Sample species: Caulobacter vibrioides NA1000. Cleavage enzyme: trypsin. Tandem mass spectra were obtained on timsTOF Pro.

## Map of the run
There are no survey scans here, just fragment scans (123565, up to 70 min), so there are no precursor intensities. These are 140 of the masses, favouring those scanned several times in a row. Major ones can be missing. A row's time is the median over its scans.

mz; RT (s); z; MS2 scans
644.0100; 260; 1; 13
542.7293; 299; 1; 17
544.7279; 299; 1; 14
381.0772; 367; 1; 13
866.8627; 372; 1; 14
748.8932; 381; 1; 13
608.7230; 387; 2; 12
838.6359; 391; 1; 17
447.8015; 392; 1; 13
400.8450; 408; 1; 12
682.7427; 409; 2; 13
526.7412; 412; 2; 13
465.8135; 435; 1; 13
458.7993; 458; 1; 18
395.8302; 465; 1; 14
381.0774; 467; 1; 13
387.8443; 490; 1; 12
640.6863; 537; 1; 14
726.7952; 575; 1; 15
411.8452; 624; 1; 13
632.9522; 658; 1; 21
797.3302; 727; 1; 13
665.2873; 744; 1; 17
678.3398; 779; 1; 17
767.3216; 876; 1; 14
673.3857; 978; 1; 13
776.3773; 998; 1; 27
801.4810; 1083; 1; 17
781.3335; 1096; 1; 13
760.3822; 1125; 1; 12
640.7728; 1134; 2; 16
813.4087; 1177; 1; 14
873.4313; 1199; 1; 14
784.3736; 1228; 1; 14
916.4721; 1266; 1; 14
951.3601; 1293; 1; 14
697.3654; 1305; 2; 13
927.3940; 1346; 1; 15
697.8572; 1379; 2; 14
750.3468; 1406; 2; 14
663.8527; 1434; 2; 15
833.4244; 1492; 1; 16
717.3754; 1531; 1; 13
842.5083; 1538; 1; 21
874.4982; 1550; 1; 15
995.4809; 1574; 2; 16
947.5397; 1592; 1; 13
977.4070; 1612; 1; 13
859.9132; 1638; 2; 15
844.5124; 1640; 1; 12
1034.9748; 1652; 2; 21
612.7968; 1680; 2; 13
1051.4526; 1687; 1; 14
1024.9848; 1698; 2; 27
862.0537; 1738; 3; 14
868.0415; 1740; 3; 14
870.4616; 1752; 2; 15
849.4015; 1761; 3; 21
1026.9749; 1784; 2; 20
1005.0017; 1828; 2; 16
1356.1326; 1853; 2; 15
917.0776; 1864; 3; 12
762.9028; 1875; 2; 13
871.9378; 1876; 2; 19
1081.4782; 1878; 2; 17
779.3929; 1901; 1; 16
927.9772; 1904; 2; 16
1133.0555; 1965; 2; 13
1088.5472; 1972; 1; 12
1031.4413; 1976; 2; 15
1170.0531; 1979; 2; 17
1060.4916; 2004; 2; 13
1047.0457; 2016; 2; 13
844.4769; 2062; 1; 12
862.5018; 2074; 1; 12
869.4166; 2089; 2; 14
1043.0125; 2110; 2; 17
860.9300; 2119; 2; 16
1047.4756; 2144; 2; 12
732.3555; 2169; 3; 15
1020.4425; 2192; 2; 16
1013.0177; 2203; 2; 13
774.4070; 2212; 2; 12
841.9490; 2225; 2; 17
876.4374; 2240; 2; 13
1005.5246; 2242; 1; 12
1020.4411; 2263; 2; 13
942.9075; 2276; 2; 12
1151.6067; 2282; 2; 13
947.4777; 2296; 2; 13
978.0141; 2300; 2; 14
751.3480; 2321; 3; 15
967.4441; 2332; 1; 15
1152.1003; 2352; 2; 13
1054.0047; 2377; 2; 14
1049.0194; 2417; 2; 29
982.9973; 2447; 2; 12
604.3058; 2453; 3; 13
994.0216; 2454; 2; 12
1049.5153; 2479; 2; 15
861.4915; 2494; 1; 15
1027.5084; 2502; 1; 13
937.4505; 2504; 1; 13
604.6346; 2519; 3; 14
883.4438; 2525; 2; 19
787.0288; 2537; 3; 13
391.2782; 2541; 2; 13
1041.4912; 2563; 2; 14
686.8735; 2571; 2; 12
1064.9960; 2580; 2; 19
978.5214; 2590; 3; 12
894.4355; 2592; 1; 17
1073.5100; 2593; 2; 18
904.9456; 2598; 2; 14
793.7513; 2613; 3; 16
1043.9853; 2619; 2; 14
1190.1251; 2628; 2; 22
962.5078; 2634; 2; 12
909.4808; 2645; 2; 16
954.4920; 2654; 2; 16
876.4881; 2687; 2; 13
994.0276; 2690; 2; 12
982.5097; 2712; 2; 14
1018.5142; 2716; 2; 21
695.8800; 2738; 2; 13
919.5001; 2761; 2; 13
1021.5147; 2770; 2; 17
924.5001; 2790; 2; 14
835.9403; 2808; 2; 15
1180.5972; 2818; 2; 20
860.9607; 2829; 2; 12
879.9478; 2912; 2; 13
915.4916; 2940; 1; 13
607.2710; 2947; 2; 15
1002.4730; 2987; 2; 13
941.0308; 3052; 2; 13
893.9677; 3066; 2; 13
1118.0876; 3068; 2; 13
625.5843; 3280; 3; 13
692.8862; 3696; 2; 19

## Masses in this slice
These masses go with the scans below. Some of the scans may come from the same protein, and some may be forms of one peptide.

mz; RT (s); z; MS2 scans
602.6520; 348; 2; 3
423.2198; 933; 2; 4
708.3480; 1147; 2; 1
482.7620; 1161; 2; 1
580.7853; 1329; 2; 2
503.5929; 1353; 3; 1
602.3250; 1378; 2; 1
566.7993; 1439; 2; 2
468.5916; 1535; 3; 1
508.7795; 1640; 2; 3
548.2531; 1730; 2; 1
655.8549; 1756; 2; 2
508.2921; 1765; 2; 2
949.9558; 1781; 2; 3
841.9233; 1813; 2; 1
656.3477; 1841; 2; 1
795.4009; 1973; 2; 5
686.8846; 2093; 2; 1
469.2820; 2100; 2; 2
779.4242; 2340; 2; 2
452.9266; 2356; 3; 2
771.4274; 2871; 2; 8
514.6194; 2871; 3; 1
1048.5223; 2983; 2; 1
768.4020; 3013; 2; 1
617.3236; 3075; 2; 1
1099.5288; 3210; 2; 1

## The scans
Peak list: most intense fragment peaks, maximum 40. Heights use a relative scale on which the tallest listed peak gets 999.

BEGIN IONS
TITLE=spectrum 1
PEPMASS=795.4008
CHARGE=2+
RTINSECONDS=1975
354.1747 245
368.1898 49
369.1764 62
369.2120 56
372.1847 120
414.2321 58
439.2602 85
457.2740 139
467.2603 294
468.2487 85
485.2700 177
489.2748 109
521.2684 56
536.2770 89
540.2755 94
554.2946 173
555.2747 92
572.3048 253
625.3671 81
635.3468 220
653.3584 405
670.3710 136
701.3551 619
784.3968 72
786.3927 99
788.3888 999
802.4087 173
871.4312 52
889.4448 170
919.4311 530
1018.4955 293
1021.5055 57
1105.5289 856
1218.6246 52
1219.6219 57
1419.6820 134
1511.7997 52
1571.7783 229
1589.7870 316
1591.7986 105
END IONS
Potential peptides:
1. AVNSLSVMSPDGGLSR: 0.99
Assignments: 354.1747 b4-H2O+; 372.1847 b4+; 414.2321 int(VNSL); 457.2740 a5+; 467.2603 b5-H2O+; 468.2487 b5-NH3+; 485.2700 b5+; 489.2748 y5+; 554.2946 b6-H2O+; 555.2747 b6-NH3+; 572.3048 b6+; 653.3584 b7-H2O+; 701.3551 y7+; 784.3968 b8-H2O+; 786.3927 precursor-H2O++; 788.3888 y8+; 802.4087 b8+; 871.4312 b9-H2O+; 889.4448 b9+; 919.4311 y9+; 1018.4955 y10+; 1105.5289 y11+; 1218.6246 y12+; 1219.6219 y12+ isotope; 1419.6820 y14+; 1589.7870 precursor+

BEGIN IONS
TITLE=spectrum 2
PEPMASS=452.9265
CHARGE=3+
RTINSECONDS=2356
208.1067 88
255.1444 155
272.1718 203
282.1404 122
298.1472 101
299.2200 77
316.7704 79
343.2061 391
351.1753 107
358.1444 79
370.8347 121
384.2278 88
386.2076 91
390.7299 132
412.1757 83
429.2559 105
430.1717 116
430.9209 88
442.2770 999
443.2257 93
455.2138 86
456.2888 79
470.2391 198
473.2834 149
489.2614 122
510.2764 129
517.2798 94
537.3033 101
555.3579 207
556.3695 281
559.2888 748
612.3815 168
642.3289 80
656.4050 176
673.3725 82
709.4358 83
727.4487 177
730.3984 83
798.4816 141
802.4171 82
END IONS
Potential peptides:
1. MATALAAATIVAPR: 0.99
Assignments: 255.1444 y2-NH3+; 272.1718 y2+; 343.2061 y3+; 442.2770 y4+; 470.2391 b5-H2O+; 555.3579 y5+; 559.2888 b6+; 656.4050 y6+; 709.4358 y7-H2O+; 727.4487 y7+; 798.4816 y8+; 802.4171 b9+

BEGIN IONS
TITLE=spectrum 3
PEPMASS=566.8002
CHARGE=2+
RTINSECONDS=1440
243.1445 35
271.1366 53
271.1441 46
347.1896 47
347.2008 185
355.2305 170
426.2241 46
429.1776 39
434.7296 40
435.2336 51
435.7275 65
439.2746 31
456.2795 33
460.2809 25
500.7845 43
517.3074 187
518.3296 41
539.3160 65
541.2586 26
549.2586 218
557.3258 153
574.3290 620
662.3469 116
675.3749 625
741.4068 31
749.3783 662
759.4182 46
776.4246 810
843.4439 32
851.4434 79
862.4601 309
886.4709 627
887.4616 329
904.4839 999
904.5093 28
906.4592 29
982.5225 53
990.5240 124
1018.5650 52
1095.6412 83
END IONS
Potential peptides:
1. AAGAISLSDTAR: 0.99
Assignments: 243.1445 a4+; 271.1366 b4+; 347.2008 y3+; 549.2586 y5+; 662.3469 y6+; 749.3783 y7+; 862.4601 y8+; 887.4616 b10+; 990.5240 y10+

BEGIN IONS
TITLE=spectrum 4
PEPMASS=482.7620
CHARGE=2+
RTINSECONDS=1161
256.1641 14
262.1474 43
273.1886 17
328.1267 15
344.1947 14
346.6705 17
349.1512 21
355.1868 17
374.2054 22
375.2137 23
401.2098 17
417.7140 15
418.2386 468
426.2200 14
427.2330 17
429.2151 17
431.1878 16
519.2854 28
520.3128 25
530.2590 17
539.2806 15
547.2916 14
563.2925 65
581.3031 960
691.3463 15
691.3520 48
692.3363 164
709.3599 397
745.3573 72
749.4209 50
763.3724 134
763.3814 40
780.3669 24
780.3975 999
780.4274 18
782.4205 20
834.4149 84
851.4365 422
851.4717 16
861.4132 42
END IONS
Potential peptides:
1. LAAQYGVSR: 0.99
Assignments: 256.1641 b3+; 262.1474 y2+; 344.1947 y3-NH3+; 346.6705 y6-NH3++; 349.1512 int(QYG); 355.1868 y6++; 401.2098 y4-NH3+; 418.2386 y4+; 426.2200 y8++; 530.2590 b5-NH3+; 547.2916 b5+; 563.2925 y5-H2O+; 581.3031 y5+; 691.3520 y6-H2O+; 692.3363 y6-NH3+; 709.3599 y6+; 763.3724 y7-NH3+; 780.3975 y7+; 834.4149 y8-NH3+; 851.4365 y8+

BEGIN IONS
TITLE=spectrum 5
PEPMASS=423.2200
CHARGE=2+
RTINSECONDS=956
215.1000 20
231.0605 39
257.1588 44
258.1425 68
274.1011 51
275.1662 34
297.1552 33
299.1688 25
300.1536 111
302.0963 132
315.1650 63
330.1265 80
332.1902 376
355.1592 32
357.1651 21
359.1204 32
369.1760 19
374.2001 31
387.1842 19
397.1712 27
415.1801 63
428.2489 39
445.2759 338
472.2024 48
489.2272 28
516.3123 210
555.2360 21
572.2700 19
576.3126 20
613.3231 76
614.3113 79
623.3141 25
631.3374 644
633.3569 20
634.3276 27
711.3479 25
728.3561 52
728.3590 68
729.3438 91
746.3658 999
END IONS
Potential peptides:
1. VDDALGQK: 0.99
Assignments: 215.1000 b2+; 231.0605 int(DD); 257.1588 y2-H2O+; 258.1425 y2-NH3+; 275.1662 y2+; 299.1688 int(LGQ); 300.1536 int(DAL); 302.0963 int(DDA); 315.1650 y3-NH3+; 330.1265 b3+; 332.1902 y3+; 415.1801 int(DDAL); 428.2489 y4-NH3+; 445.2759 y4+; 516.3123 y5+; 613.3231 y6-H2O+; 614.3113 y6-NH3+; 631.3374 y6+; 728.3561 y7-H2O+; 729.3438 y7-NH3+; 746.3658 y7+

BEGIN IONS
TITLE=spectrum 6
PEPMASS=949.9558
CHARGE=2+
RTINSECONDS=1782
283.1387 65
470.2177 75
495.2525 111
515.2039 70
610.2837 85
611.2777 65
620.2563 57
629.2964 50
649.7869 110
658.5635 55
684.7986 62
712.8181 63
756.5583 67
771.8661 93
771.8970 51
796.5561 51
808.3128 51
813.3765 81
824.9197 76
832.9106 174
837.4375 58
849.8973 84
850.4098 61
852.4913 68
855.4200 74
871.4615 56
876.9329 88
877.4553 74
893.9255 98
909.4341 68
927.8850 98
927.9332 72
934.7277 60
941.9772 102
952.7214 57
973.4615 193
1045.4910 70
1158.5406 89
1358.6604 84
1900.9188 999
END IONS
Potential peptides:
1. LSGPDASLNAPLRADGESE: 0.90
Assignments: 283.1387 int(NAP); 470.2177 b5+; 610.2837 b7-H2O+; 832.9106 b17++; 849.8973 y17++; 855.4200 b9+; 909.4341 b10-NH3+; 973.4615 y9+; 1158.5406 y11+; 1358.6604 y13+

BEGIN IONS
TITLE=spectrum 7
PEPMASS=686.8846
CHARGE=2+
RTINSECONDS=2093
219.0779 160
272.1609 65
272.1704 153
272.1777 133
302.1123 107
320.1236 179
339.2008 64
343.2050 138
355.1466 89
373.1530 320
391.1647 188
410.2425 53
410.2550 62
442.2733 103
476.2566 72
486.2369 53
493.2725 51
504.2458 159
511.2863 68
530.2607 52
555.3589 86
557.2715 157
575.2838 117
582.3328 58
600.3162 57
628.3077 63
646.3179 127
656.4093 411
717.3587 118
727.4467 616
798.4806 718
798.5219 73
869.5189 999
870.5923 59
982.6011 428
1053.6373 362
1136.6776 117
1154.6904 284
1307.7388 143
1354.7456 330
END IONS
Compared with scan 2, the neutral mass is about 16.00 Da heavier. Recurring here: that scan's y2+, y3+, y4+, y5+, y6+, y7+ and y8+. Shifted by that mass: that scan's b6+ to 575.2838.
Potential peptides:
1. M[+15.9949]ATALAAATIVAPR: 0.99
Assignments: 219.0779 b2+; 272.1704 y2+; 302.1123 b3-H2O+; 320.1236 b3+; 343.2050 y3+; 373.1530 b4-H2O+; 391.1647 b4+; 442.2733 y4+; 486.2369 b5-H2O+; 504.2458 b5+; 511.2863 b6-CH4SO+; 555.3589 y5+; 557.2715 b6-H2O+; 575.2838 b6+; 628.3077 b7-H2O+; 646.3179 b7+; 656.4093 y6+; 717.3587 b8+; 727.4467 y7+; 798.4806 y8+; 869.5189 y9+; 982.6011 y10+; 1053.6373 y11+; 1136.6776 y12-H2O+; 1154.6904 y12+

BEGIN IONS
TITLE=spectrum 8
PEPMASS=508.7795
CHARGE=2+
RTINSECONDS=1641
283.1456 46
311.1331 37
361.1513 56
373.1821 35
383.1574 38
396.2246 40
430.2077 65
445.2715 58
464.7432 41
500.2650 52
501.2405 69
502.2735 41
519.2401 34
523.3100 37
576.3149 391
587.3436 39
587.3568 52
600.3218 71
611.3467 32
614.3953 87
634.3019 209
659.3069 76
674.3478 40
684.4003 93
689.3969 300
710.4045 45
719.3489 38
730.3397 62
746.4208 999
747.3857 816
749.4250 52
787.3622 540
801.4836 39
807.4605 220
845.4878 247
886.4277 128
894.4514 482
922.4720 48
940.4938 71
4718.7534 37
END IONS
Potential peptides:
1. GNVGLMQAVK: 0.99
Assignments: 311.1331 b4-NH3+; 430.2077 int(GLMQ); 445.2715 y4+; 500.2650 precursor-NH3++; 576.3149 y5+; 689.3969 y6+; 746.4208 y7+; 845.4878 y8+

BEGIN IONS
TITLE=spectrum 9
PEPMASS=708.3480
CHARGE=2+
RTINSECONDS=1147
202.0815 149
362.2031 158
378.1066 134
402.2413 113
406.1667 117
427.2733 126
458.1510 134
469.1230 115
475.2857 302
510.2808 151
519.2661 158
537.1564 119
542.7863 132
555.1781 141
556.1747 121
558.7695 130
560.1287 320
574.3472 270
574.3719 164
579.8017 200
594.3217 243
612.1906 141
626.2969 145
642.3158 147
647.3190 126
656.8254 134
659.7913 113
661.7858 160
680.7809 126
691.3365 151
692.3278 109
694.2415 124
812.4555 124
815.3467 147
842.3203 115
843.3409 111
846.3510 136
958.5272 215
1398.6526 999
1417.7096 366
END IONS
Potential peptides:
1. NDNNNGNVVISGAK: 0.90
Assignments: 202.0815 a2+; 362.2031 y4+; 475.2857 y5+; 555.1781 b5-NH3+; 574.3472 y6+; 612.1906 b6-NH3+; 642.3158 y13-H2O++; 958.5272 y10+

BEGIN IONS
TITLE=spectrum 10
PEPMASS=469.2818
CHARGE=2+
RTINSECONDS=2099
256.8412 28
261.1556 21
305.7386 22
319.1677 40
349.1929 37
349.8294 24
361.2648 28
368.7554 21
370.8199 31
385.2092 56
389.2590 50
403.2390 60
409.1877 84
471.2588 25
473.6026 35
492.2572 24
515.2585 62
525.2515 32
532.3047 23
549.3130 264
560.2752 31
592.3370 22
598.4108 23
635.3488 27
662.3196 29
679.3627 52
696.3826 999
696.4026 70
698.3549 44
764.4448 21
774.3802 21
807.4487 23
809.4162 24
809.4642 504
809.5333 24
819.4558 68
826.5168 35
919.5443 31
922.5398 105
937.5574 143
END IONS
Potential peptides:
1. KLFFNLR: 0.80
2. other: 0.20
Assignments: 361.2648 a3+; 389.2590 b3+; 409.1877 int(FFN); 549.3130 y4+; 679.3627 y5-NH3+; 696.3826 y5+; 809.4642 y6+; 937.5574 precursor+

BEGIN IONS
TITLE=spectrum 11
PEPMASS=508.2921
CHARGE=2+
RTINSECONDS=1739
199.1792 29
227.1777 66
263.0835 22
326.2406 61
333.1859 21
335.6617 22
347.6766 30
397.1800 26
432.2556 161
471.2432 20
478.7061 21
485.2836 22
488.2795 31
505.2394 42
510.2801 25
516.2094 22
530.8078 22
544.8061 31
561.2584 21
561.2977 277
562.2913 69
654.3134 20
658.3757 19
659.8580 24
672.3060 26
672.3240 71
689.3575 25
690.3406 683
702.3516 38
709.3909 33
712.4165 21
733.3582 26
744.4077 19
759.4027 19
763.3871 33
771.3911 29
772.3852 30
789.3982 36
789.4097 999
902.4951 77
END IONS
Potential peptides:
1. LLVEQ[+0.9840]VTGR: 0.99
Assignments: 199.1792 a2+; 227.1777 b2+; 326.2406 b3+; 333.1859 y3+; 432.2556 y4+; 471.2432 int(LVEQ[+0.9840]); 561.2977 y5+; 672.3240 y6-H2O+; 690.3406 y6+; 771.3911 y7-H2O+; 772.3852 y7-NH3+; 789.4097 y7+; 902.4951 y8+

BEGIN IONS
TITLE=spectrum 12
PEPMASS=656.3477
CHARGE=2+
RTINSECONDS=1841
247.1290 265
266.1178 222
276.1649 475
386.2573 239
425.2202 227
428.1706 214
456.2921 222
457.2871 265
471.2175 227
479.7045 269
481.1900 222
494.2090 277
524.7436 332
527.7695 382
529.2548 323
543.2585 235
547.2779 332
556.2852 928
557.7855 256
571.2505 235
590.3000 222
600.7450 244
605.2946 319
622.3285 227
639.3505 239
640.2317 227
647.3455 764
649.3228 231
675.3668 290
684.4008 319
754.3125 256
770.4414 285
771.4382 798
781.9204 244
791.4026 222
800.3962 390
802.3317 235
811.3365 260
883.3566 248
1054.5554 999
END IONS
Potential peptides:
1. LSGPDASLN[+0.9840]APLR: 0.70
2. other: 0.30
Assignments: 456.2921 y4+; 527.7695 y10++; 547.2779 y11-H2O++; 556.2852 y11++; 647.3455 precursor-H2O++; 684.4008 y6+; 771.4382 y7+; 1054.5554 y10+

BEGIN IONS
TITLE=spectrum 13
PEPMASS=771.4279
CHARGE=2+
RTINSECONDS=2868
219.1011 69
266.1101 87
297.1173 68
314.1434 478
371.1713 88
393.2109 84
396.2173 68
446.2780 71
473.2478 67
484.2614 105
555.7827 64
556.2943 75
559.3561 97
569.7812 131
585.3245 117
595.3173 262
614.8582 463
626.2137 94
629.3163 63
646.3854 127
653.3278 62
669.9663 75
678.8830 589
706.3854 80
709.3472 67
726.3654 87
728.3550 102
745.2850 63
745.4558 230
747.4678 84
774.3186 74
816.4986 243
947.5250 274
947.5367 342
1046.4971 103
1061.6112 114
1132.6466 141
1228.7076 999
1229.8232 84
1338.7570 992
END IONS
Potential peptides:
1. NAQPALMAVSLAVTR: 0.99
Assignments: 297.1173 b3-NH3+; 314.1434 b3+; 446.2780 y4+; 484.2614 int(PALMA); 559.3561 y5+; 595.3173 b6+; 614.8582 y12++; 646.3854 y6+; 678.8830 y13++; 709.3472 b7-NH3+; 726.3654 b7+; 745.4558 y7+; 816.4986 y8+; 947.5367 y9+; 1228.7076 y12+; 1338.7570 y13-H2O+

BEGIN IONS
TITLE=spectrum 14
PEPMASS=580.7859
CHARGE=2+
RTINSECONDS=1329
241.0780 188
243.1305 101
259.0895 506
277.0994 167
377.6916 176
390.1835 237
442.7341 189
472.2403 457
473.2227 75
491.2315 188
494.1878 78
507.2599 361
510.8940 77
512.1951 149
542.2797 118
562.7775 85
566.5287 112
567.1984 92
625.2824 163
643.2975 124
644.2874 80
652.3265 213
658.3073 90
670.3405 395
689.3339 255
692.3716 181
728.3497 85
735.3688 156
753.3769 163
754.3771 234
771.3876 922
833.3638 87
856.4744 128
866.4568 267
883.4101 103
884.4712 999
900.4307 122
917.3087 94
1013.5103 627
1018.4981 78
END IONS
Potential peptides:
1. LKDDPTTLEE: 0.99
Assignments: 259.0895 y2-H2O+; 277.0994 y2+; 390.1835 y3+; 442.7341 b8++; 472.2403 b4+; 473.2227 y4-H2O+; 491.2315 y4+; 507.2599 b9++; 542.2797 int(PTTLE); 652.3265 b6-H2O+; 670.3405 b6+; 689.3339 y6+; 753.3769 b7-H2O+; 771.3876 b7+; 856.4744 a8+; 866.4568 b8-H2O+; 884.4712 b8+; 1013.5103 b9+

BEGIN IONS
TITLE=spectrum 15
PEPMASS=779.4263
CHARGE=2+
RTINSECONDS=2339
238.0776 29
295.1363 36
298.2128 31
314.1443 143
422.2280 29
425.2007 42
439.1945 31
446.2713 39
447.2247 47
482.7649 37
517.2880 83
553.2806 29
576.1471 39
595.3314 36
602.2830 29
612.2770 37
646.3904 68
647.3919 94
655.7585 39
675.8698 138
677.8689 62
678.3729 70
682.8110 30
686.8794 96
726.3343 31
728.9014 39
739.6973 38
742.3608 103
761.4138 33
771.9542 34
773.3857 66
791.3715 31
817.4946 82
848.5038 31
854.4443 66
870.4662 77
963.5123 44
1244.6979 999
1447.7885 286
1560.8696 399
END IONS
Relative to scan 13, this peptide measures about 16.00 Da heavier. Recurring here: scan 13's b3+, b6+, y4+ and y6+. Moved by the same mass, divided by the ion's charge: that scan's b7+ to 742.3608, y9+ to 963.5123, y12+ to 1244.6979, y13++ to 686.8794.
Potential peptides:
1. NAQPALM[+15.9949]AVSLAVTR: 0.60
2. other: 0.40
Assignments: 314.1443 b3+; 446.2713 y4+; 595.3314 b6+; 646.3904 y6+; 677.8689 y13-H2O++; 678.3729 y13-NH3++; 686.8794 y13++; 742.3608 b7+; 963.5123 y9+; 1244.6979 y12+

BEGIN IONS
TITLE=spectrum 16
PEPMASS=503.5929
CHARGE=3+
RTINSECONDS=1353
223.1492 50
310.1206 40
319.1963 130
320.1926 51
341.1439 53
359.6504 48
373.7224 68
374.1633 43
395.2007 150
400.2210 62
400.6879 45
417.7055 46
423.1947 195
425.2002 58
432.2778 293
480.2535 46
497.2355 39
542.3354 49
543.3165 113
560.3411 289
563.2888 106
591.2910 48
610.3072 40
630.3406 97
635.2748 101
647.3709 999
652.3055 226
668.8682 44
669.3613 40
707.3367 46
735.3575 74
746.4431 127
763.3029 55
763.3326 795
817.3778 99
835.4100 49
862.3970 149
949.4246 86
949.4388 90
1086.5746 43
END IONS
Potential peptides:
1. GDLHPDQVSQIATK: 0.99
Assignments: 319.1963 y3+; 341.1439 int(PDQ); 373.7224 y7++; 395.2007 a4+; 423.1947 b4+; 432.2778 y4+; 542.3354 y5-H2O+; 543.3165 y5-NH3+; 560.3411 y5+; 630.3406 y6-NH3+; 635.2748 b6+; 647.3709 y6+; 668.8682 y12++; 746.4431 y7+; 763.3326 b7+; 862.3970 b8+; 949.4388 b9+; 1086.5746 y10+

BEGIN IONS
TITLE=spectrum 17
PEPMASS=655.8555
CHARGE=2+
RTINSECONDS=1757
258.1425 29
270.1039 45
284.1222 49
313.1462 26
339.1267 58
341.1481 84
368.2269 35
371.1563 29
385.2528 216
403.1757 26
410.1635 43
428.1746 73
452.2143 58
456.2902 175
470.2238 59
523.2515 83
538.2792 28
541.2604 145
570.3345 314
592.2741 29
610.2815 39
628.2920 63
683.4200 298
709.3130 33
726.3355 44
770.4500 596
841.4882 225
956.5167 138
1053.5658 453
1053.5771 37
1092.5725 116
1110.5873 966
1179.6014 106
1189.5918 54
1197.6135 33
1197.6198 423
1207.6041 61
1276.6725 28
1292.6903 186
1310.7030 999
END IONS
Compared with scan 6, the neutral mass is about 588.20 Da lighter. Recurring here: scan 6's b5+. Shifted by that mass: scan 6's y9+ to 385.2528 (y3+ here), y11+ to 570.3345 (y5+ here), y13+ to 770.4500 (y7+ here).
Potential peptides:
1. LSGPDASLNAPLR: 0.99
Assignments: 258.1425 b3+; 284.1222 int(PDA); 368.2269 y3-NH3+; 371.1563 int(PDAS); 385.2528 y3+; 452.2143 b5-H2O+; 456.2902 y4+; 470.2238 b5+; 523.2515 b6-H2O+; 541.2604 b6+; 570.3345 y5+; 610.2815 b7-H2O+; 628.2920 b7+; 683.4200 y6+; 770.4500 y7+; 841.4882 y8+; 956.5167 y9+; 1053.5658 y10+; 1092.5725 y11-H2O+; 1110.5873 y11+; 1179.6014 y12-H2O+; 1197.6198 y12+; 1310.7030 precursor+

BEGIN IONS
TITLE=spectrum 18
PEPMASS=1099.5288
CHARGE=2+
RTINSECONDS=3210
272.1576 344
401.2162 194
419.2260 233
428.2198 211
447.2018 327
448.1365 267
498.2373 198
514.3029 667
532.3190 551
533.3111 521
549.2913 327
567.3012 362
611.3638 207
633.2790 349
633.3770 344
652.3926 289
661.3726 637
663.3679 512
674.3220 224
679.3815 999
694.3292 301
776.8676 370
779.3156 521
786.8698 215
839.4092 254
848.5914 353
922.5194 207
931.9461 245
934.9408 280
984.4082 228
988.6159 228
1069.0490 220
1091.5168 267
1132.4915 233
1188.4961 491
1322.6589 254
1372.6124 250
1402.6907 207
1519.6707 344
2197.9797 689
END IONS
Potential peptides:
1. SIAFIFPGQGSQSVGM[+15.9949]GADLAE: 0.90
Assignments: 272.1576 b3+; 401.2162 b4-H2O+; 419.2260 b4+; 447.2018 y4+; 514.3029 b5-H2O+; 532.3190 b5+; 661.3726 b6-H2O+; 679.3815 b6+; 779.3156 y8+; 1402.6907 b14-NH3+; 1519.6707 y16+

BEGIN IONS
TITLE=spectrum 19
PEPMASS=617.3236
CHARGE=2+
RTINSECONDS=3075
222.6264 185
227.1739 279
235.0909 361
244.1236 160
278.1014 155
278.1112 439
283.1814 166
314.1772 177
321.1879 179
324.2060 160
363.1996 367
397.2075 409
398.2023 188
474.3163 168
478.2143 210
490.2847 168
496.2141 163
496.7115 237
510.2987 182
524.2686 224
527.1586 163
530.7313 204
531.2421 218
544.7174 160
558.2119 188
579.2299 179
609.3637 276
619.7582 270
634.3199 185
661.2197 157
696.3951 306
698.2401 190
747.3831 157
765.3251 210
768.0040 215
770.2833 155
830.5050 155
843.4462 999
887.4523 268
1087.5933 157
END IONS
Potential peptides:
1. GYGLPIGEVISE: 0.50
2. other: 0.50
Assignments: 235.0909 y2+; 278.1112 b3+; 843.4462 y8+

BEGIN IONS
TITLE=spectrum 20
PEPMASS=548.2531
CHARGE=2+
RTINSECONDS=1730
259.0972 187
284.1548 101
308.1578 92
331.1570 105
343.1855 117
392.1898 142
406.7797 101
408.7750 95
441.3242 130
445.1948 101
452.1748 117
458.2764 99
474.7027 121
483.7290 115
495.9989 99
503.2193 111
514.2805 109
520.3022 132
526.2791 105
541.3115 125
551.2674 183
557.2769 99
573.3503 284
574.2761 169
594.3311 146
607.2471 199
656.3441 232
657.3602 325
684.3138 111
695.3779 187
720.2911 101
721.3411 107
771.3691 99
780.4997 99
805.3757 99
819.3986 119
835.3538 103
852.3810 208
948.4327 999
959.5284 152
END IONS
Potential peptides:
1. FPMLSKDEE: 0.55
2. other: 0.45
Assignments: 259.0972 y2-H2O+; 607.2471 y5+; 819.3986 b7+; 948.4327 b8+

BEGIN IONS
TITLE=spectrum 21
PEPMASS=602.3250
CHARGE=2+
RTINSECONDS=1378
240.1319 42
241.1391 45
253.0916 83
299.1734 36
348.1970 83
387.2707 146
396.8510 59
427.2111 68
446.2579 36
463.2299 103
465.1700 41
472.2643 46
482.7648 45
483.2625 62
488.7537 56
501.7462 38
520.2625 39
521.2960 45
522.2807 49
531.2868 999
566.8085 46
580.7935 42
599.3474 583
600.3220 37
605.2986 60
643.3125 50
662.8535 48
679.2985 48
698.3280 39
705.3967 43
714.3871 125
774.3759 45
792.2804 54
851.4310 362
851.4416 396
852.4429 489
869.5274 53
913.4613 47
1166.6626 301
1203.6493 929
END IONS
Potential peptides:
1. AAPIHDPDVIR: 0.99
Assignments: 240.1319 b3+; 253.0916 int(HD); 387.2707 y3+; 463.2299 int(PIHD); 465.1700 int(HDPD); 472.2643 b5-H2O+; 482.7648 y8++; 522.2807 y9-H2O++; 531.2868 y9++; 566.8085 y10++; 599.3474 y5+; 605.2986 b6+; 714.3871 y6+; 851.4416 y7+; 1203.6493 precursor+

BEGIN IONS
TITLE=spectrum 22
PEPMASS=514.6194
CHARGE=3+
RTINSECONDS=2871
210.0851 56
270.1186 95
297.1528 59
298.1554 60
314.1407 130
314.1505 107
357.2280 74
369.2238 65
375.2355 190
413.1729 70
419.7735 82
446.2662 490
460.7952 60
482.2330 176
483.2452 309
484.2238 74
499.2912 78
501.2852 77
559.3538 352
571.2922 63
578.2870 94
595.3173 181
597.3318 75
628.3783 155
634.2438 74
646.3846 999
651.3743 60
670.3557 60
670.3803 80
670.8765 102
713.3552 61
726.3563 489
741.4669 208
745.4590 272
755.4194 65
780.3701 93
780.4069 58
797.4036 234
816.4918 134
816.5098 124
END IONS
Same neutral mass as scan 13, at another charge and at about the same time. Recurring here: that scan's b6+, b7+, y4+, y5+, y6+, y7+ and y8+.
Potential peptides:
1. NAQPALMAVSLAVTR: 0.99
Assignments: 297.1528 int(AQP); 357.2280 y3-H2O+; 375.2355 y3+; 446.2662 y4+; 482.2330 b5+; 559.3538 y5+; 578.2870 b6-NH3+; 595.3173 b6+; 628.3783 y6-H2O+; 646.3846 y6+; 726.3563 b7+; 745.4590 y7+; 780.3701 b8-NH3+; 797.4036 b8+; 816.4918 y8+

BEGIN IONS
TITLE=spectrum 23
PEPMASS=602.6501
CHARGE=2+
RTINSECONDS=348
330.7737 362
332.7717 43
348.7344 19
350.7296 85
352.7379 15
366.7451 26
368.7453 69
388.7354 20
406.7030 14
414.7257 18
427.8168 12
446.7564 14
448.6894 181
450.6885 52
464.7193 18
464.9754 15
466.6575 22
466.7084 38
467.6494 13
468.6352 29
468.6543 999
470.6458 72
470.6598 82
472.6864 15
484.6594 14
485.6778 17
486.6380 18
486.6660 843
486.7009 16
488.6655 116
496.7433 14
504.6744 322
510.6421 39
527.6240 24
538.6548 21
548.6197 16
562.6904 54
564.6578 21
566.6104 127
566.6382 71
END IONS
Potential peptides: no confident match

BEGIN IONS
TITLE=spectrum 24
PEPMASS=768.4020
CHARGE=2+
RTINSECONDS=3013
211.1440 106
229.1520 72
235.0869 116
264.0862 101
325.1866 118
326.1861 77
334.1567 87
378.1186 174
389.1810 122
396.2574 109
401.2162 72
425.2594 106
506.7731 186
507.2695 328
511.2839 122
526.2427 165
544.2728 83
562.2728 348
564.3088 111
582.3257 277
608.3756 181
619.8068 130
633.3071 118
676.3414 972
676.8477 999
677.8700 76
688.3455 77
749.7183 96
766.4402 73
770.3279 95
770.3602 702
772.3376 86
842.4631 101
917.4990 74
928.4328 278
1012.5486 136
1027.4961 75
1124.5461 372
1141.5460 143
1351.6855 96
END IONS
Potential peptides:
1. AIPLNVSAPFHC[+57.0215]PL: 0.99
Assignments: 211.1440 y2-H2O+; 229.1520 y2+; 325.1866 int(PLN); 389.1810 y3+; 511.2839 int(PLNVS); 526.2427 y4+; 562.2728 y10-H2O++; 582.3257 int(PLNVSA); 608.3756 b6+; 676.3414 y12++; 676.8477 y12++ isotope; 766.4402 b8+; 770.3602 y6+; 928.4328 y8+; 1027.4961 y9+; 1141.5460 y10+; 1351.6855 y12+

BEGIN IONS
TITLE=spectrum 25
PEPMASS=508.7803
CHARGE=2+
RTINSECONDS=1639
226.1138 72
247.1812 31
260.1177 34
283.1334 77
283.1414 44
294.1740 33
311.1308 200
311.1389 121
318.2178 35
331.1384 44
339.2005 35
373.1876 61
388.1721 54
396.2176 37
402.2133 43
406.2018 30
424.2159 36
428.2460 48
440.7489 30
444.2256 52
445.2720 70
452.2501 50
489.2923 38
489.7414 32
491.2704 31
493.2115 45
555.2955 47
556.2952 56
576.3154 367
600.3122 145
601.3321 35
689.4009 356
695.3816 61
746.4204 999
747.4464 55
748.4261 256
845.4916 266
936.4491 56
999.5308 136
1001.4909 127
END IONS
The same precursor as scan 8 and at about the same time. The peaks in common include scan 8's y4+, y5+, y6+, y7+ and y8+.
Potential peptides:
1. GNVGLMQAVK: 0.99
Assignments: 311.1389 b4-NH3+; 373.1876 int(LMQ); 424.2159 b5-NH3+; 428.2460 y4-NH3+; 444.2256 int(LMQA); 445.2720 y4+; 576.3154 y5+; 689.4009 y6+; 746.4204 y7+; 845.4916 y8+

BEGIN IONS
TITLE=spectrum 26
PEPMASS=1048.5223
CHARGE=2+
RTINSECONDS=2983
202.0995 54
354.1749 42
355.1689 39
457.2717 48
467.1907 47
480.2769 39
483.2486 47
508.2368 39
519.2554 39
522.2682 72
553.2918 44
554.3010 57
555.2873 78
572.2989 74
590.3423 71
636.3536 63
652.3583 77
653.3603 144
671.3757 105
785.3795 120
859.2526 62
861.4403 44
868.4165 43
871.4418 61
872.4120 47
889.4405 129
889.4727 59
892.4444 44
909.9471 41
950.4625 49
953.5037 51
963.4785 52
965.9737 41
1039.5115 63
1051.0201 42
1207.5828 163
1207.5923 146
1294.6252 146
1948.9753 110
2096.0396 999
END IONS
Compared with scan 1, the neutral mass is about 506.24 Da heavier. The peaks in common include that scan's b6+ and b9+. Moved by the same mass: that scan's y7+ to 1207.5923 (y11+ here), y8+ to 1294.6252 (y12+ here).
Potential peptides:
1. AVNSLSVMSPDGGLSRYLTE: 0.90
Assignments: 354.1749 b4-H2O+; 554.3010 b6-H2O+; 572.2989 b6+; 653.3603 b7-H2O+; 671.3757 b7+; 785.3795 b8-NH3+; 871.4418 b9-H2O+; 872.4120 b9-NH3+; 889.4405 b9+; 963.4785 y18++; 965.9737 b19-H2O++; 1039.5115 precursor-H2O++; 1207.5923 y11+; 1294.6252 y12+; 1948.9753 b19+; 2096.0396 precursor+

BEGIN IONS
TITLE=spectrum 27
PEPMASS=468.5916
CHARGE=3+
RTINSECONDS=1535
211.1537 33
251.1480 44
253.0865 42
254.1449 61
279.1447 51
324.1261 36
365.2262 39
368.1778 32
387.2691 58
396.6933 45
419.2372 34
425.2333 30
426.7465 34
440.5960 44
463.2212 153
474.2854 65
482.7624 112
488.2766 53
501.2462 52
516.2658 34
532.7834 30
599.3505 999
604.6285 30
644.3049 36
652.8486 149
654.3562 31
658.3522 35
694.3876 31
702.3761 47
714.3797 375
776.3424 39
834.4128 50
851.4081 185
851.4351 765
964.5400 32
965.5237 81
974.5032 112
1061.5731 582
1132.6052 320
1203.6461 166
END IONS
Against scan 21, the neutral mass is about 200.12 Da heavier. The peaks in common include scan 21's y3+, y5+, y6+, y7+ and y8++.
Potential peptides:
1. VTAAPIHDPDVIR: 0.99
Assignments: 251.1480 int(IH); 254.1449 b3-H2O+; 387.2691 y3+; 419.2372 int(APIH); 482.7624 y8++; 599.3505 y5+; 652.8486 y12++; 714.3797 y6+; 834.4128 y7-NH3+; 851.4351 y7+; 1061.5731 y9+; 1132.6052 y10+; 1203.6461 y11+

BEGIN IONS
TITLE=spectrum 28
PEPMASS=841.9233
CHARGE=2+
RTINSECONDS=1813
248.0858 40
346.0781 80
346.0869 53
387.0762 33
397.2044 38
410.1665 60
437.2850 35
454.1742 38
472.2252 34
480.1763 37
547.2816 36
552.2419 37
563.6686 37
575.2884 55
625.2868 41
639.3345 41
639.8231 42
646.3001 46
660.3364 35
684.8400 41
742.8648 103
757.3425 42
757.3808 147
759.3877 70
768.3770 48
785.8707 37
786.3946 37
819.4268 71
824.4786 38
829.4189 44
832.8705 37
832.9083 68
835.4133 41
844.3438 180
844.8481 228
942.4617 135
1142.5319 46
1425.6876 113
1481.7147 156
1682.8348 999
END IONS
Compared with scan 17, this peptide measures about 372.14 Da heavier. Shifted by that mass: scan 17's y3+ to 757.3808 (y7+ here), y5+ to 942.4617 (y9+ here), y10+ to 1425.6876 (y14+ here).
Potential peptides:
1. LSGPDASLNAPLRADGE: 0.75
2. other: 0.25
Assignments: 660.3364 y6+; 757.3808 y7+; 759.3877 b16-H2O++; 832.9083 precursor-H2O++; 942.4617 y9+; 1425.6876 y14+; 1682.8348 precursor+

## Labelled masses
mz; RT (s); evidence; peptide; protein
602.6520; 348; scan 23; unlabelled; -
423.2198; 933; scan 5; VDDALGQK; Malonyl CoA-acyl carrier protein transacylase (A0A0H3C853)
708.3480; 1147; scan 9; NDNNNGNVVISGAK; Malonyl CoA-acyl carrier protein transacylase (A0A0H3C853)
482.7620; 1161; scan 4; LAAQYGVSR; rpoH
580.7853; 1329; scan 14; LKDDPTTLEE; rpoH
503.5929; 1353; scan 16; GDLHPDQVSQIATK; rpoH
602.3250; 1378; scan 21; AAPIHDPDVIR; Malonyl CoA-acyl carrier protein transacylase (A0A0H3C853)
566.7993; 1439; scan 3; AAGAISLSDTAR; Malonyl CoA-acyl carrier protein transacylase (A0A0H3C853)
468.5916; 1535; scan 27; VTAAPIHDPDVIR; Malonyl CoA-acyl carrier protein transacylase (A0A0H3C853)
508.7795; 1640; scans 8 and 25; GNVGLMQAVK; rpoH
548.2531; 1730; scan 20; FPMLSKDEE (uncertain); rpoH, if the peptide is right
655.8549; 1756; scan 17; LSGPDASLNAPLR; rpoH
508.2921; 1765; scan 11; LLVEQ[+0.9840]VTGR; Malonyl CoA-acyl carrier protein transacylase (A0A0H3C853)
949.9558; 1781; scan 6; LSGPDASLNAPLRADGESE; rpoH
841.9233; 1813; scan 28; LSGPDASLNAPLRADGE (uncertain); rpoH, if the peptide is right
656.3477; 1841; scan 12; LSGPDASLN[+0.9840]APLR (uncertain); rpoH, if the peptide is right
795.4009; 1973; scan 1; AVNSLSVMSPDGGLSR; rpoH
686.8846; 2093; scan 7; M[+15.9949]ATALAAATIVAPR; Malonyl CoA-acyl carrier protein transacylase (A0A0H3C853)
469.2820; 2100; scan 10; KLFFNLR (uncertain); rpoH, if the peptide is right
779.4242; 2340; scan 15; NAQPALM[+15.9949]AVSLAVTR (uncertain); Malonyl CoA-acyl carrier protein transacylase (A0A0H3C853), if the peptide is right
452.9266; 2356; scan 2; MATALAAATIVAPR; Malonyl CoA-acyl carrier protein transacylase (A0A0H3C853)
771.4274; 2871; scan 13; NAQPALMAVSLAVTR; Malonyl CoA-acyl carrier protein transacylase (A0A0H3C853)
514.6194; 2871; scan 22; NAQPALMAVSLAVTR; Malonyl CoA-acyl carrier protein transacylase (A0A0H3C853)
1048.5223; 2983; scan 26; AVNSLSVMSPDGGLSRYLTE; rpoH
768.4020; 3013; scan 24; AIPLNVSAPFHC[+57.0215]PL; Malonyl CoA-acyl carrier protein transacylase (A0A0H3C853)
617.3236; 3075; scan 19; GYGLPIGEVISE (only a guess); rpoH, if the peptide is right
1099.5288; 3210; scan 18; SIAFIFPGQGSQSVGM[+15.9949]GADLAE; Malonyl CoA-acyl carrier protein transacylase (A0A0H3C853)

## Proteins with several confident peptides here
- Scans 1, 4, 6, 8, 14, 16, 17, 25 and 26: 8 peptides of RNA polymerase sigma factor RpoH (rpoH, B8H3C3). These scans cover residues 2-21, 81-90, 151-164, 179-197 and 247-265 of its 295 residues. Scans 10, 12, 19, 20 and 28 may belong here too.
- Scans 2, 3, 5, 7, 9, 11, 13, 18, 21, 22, 24 and 27: 10 peptides of Malonyl CoA-acyl carrier protein transacylase (CCNA_01746, A0A0H3C853). These scans cover residues 2-23, 35-42, 60-74, 103-114, 164-177, 194-207, 215-228, 235-247 and 249-257 of its 314 residues. Scan 15 may belong here too.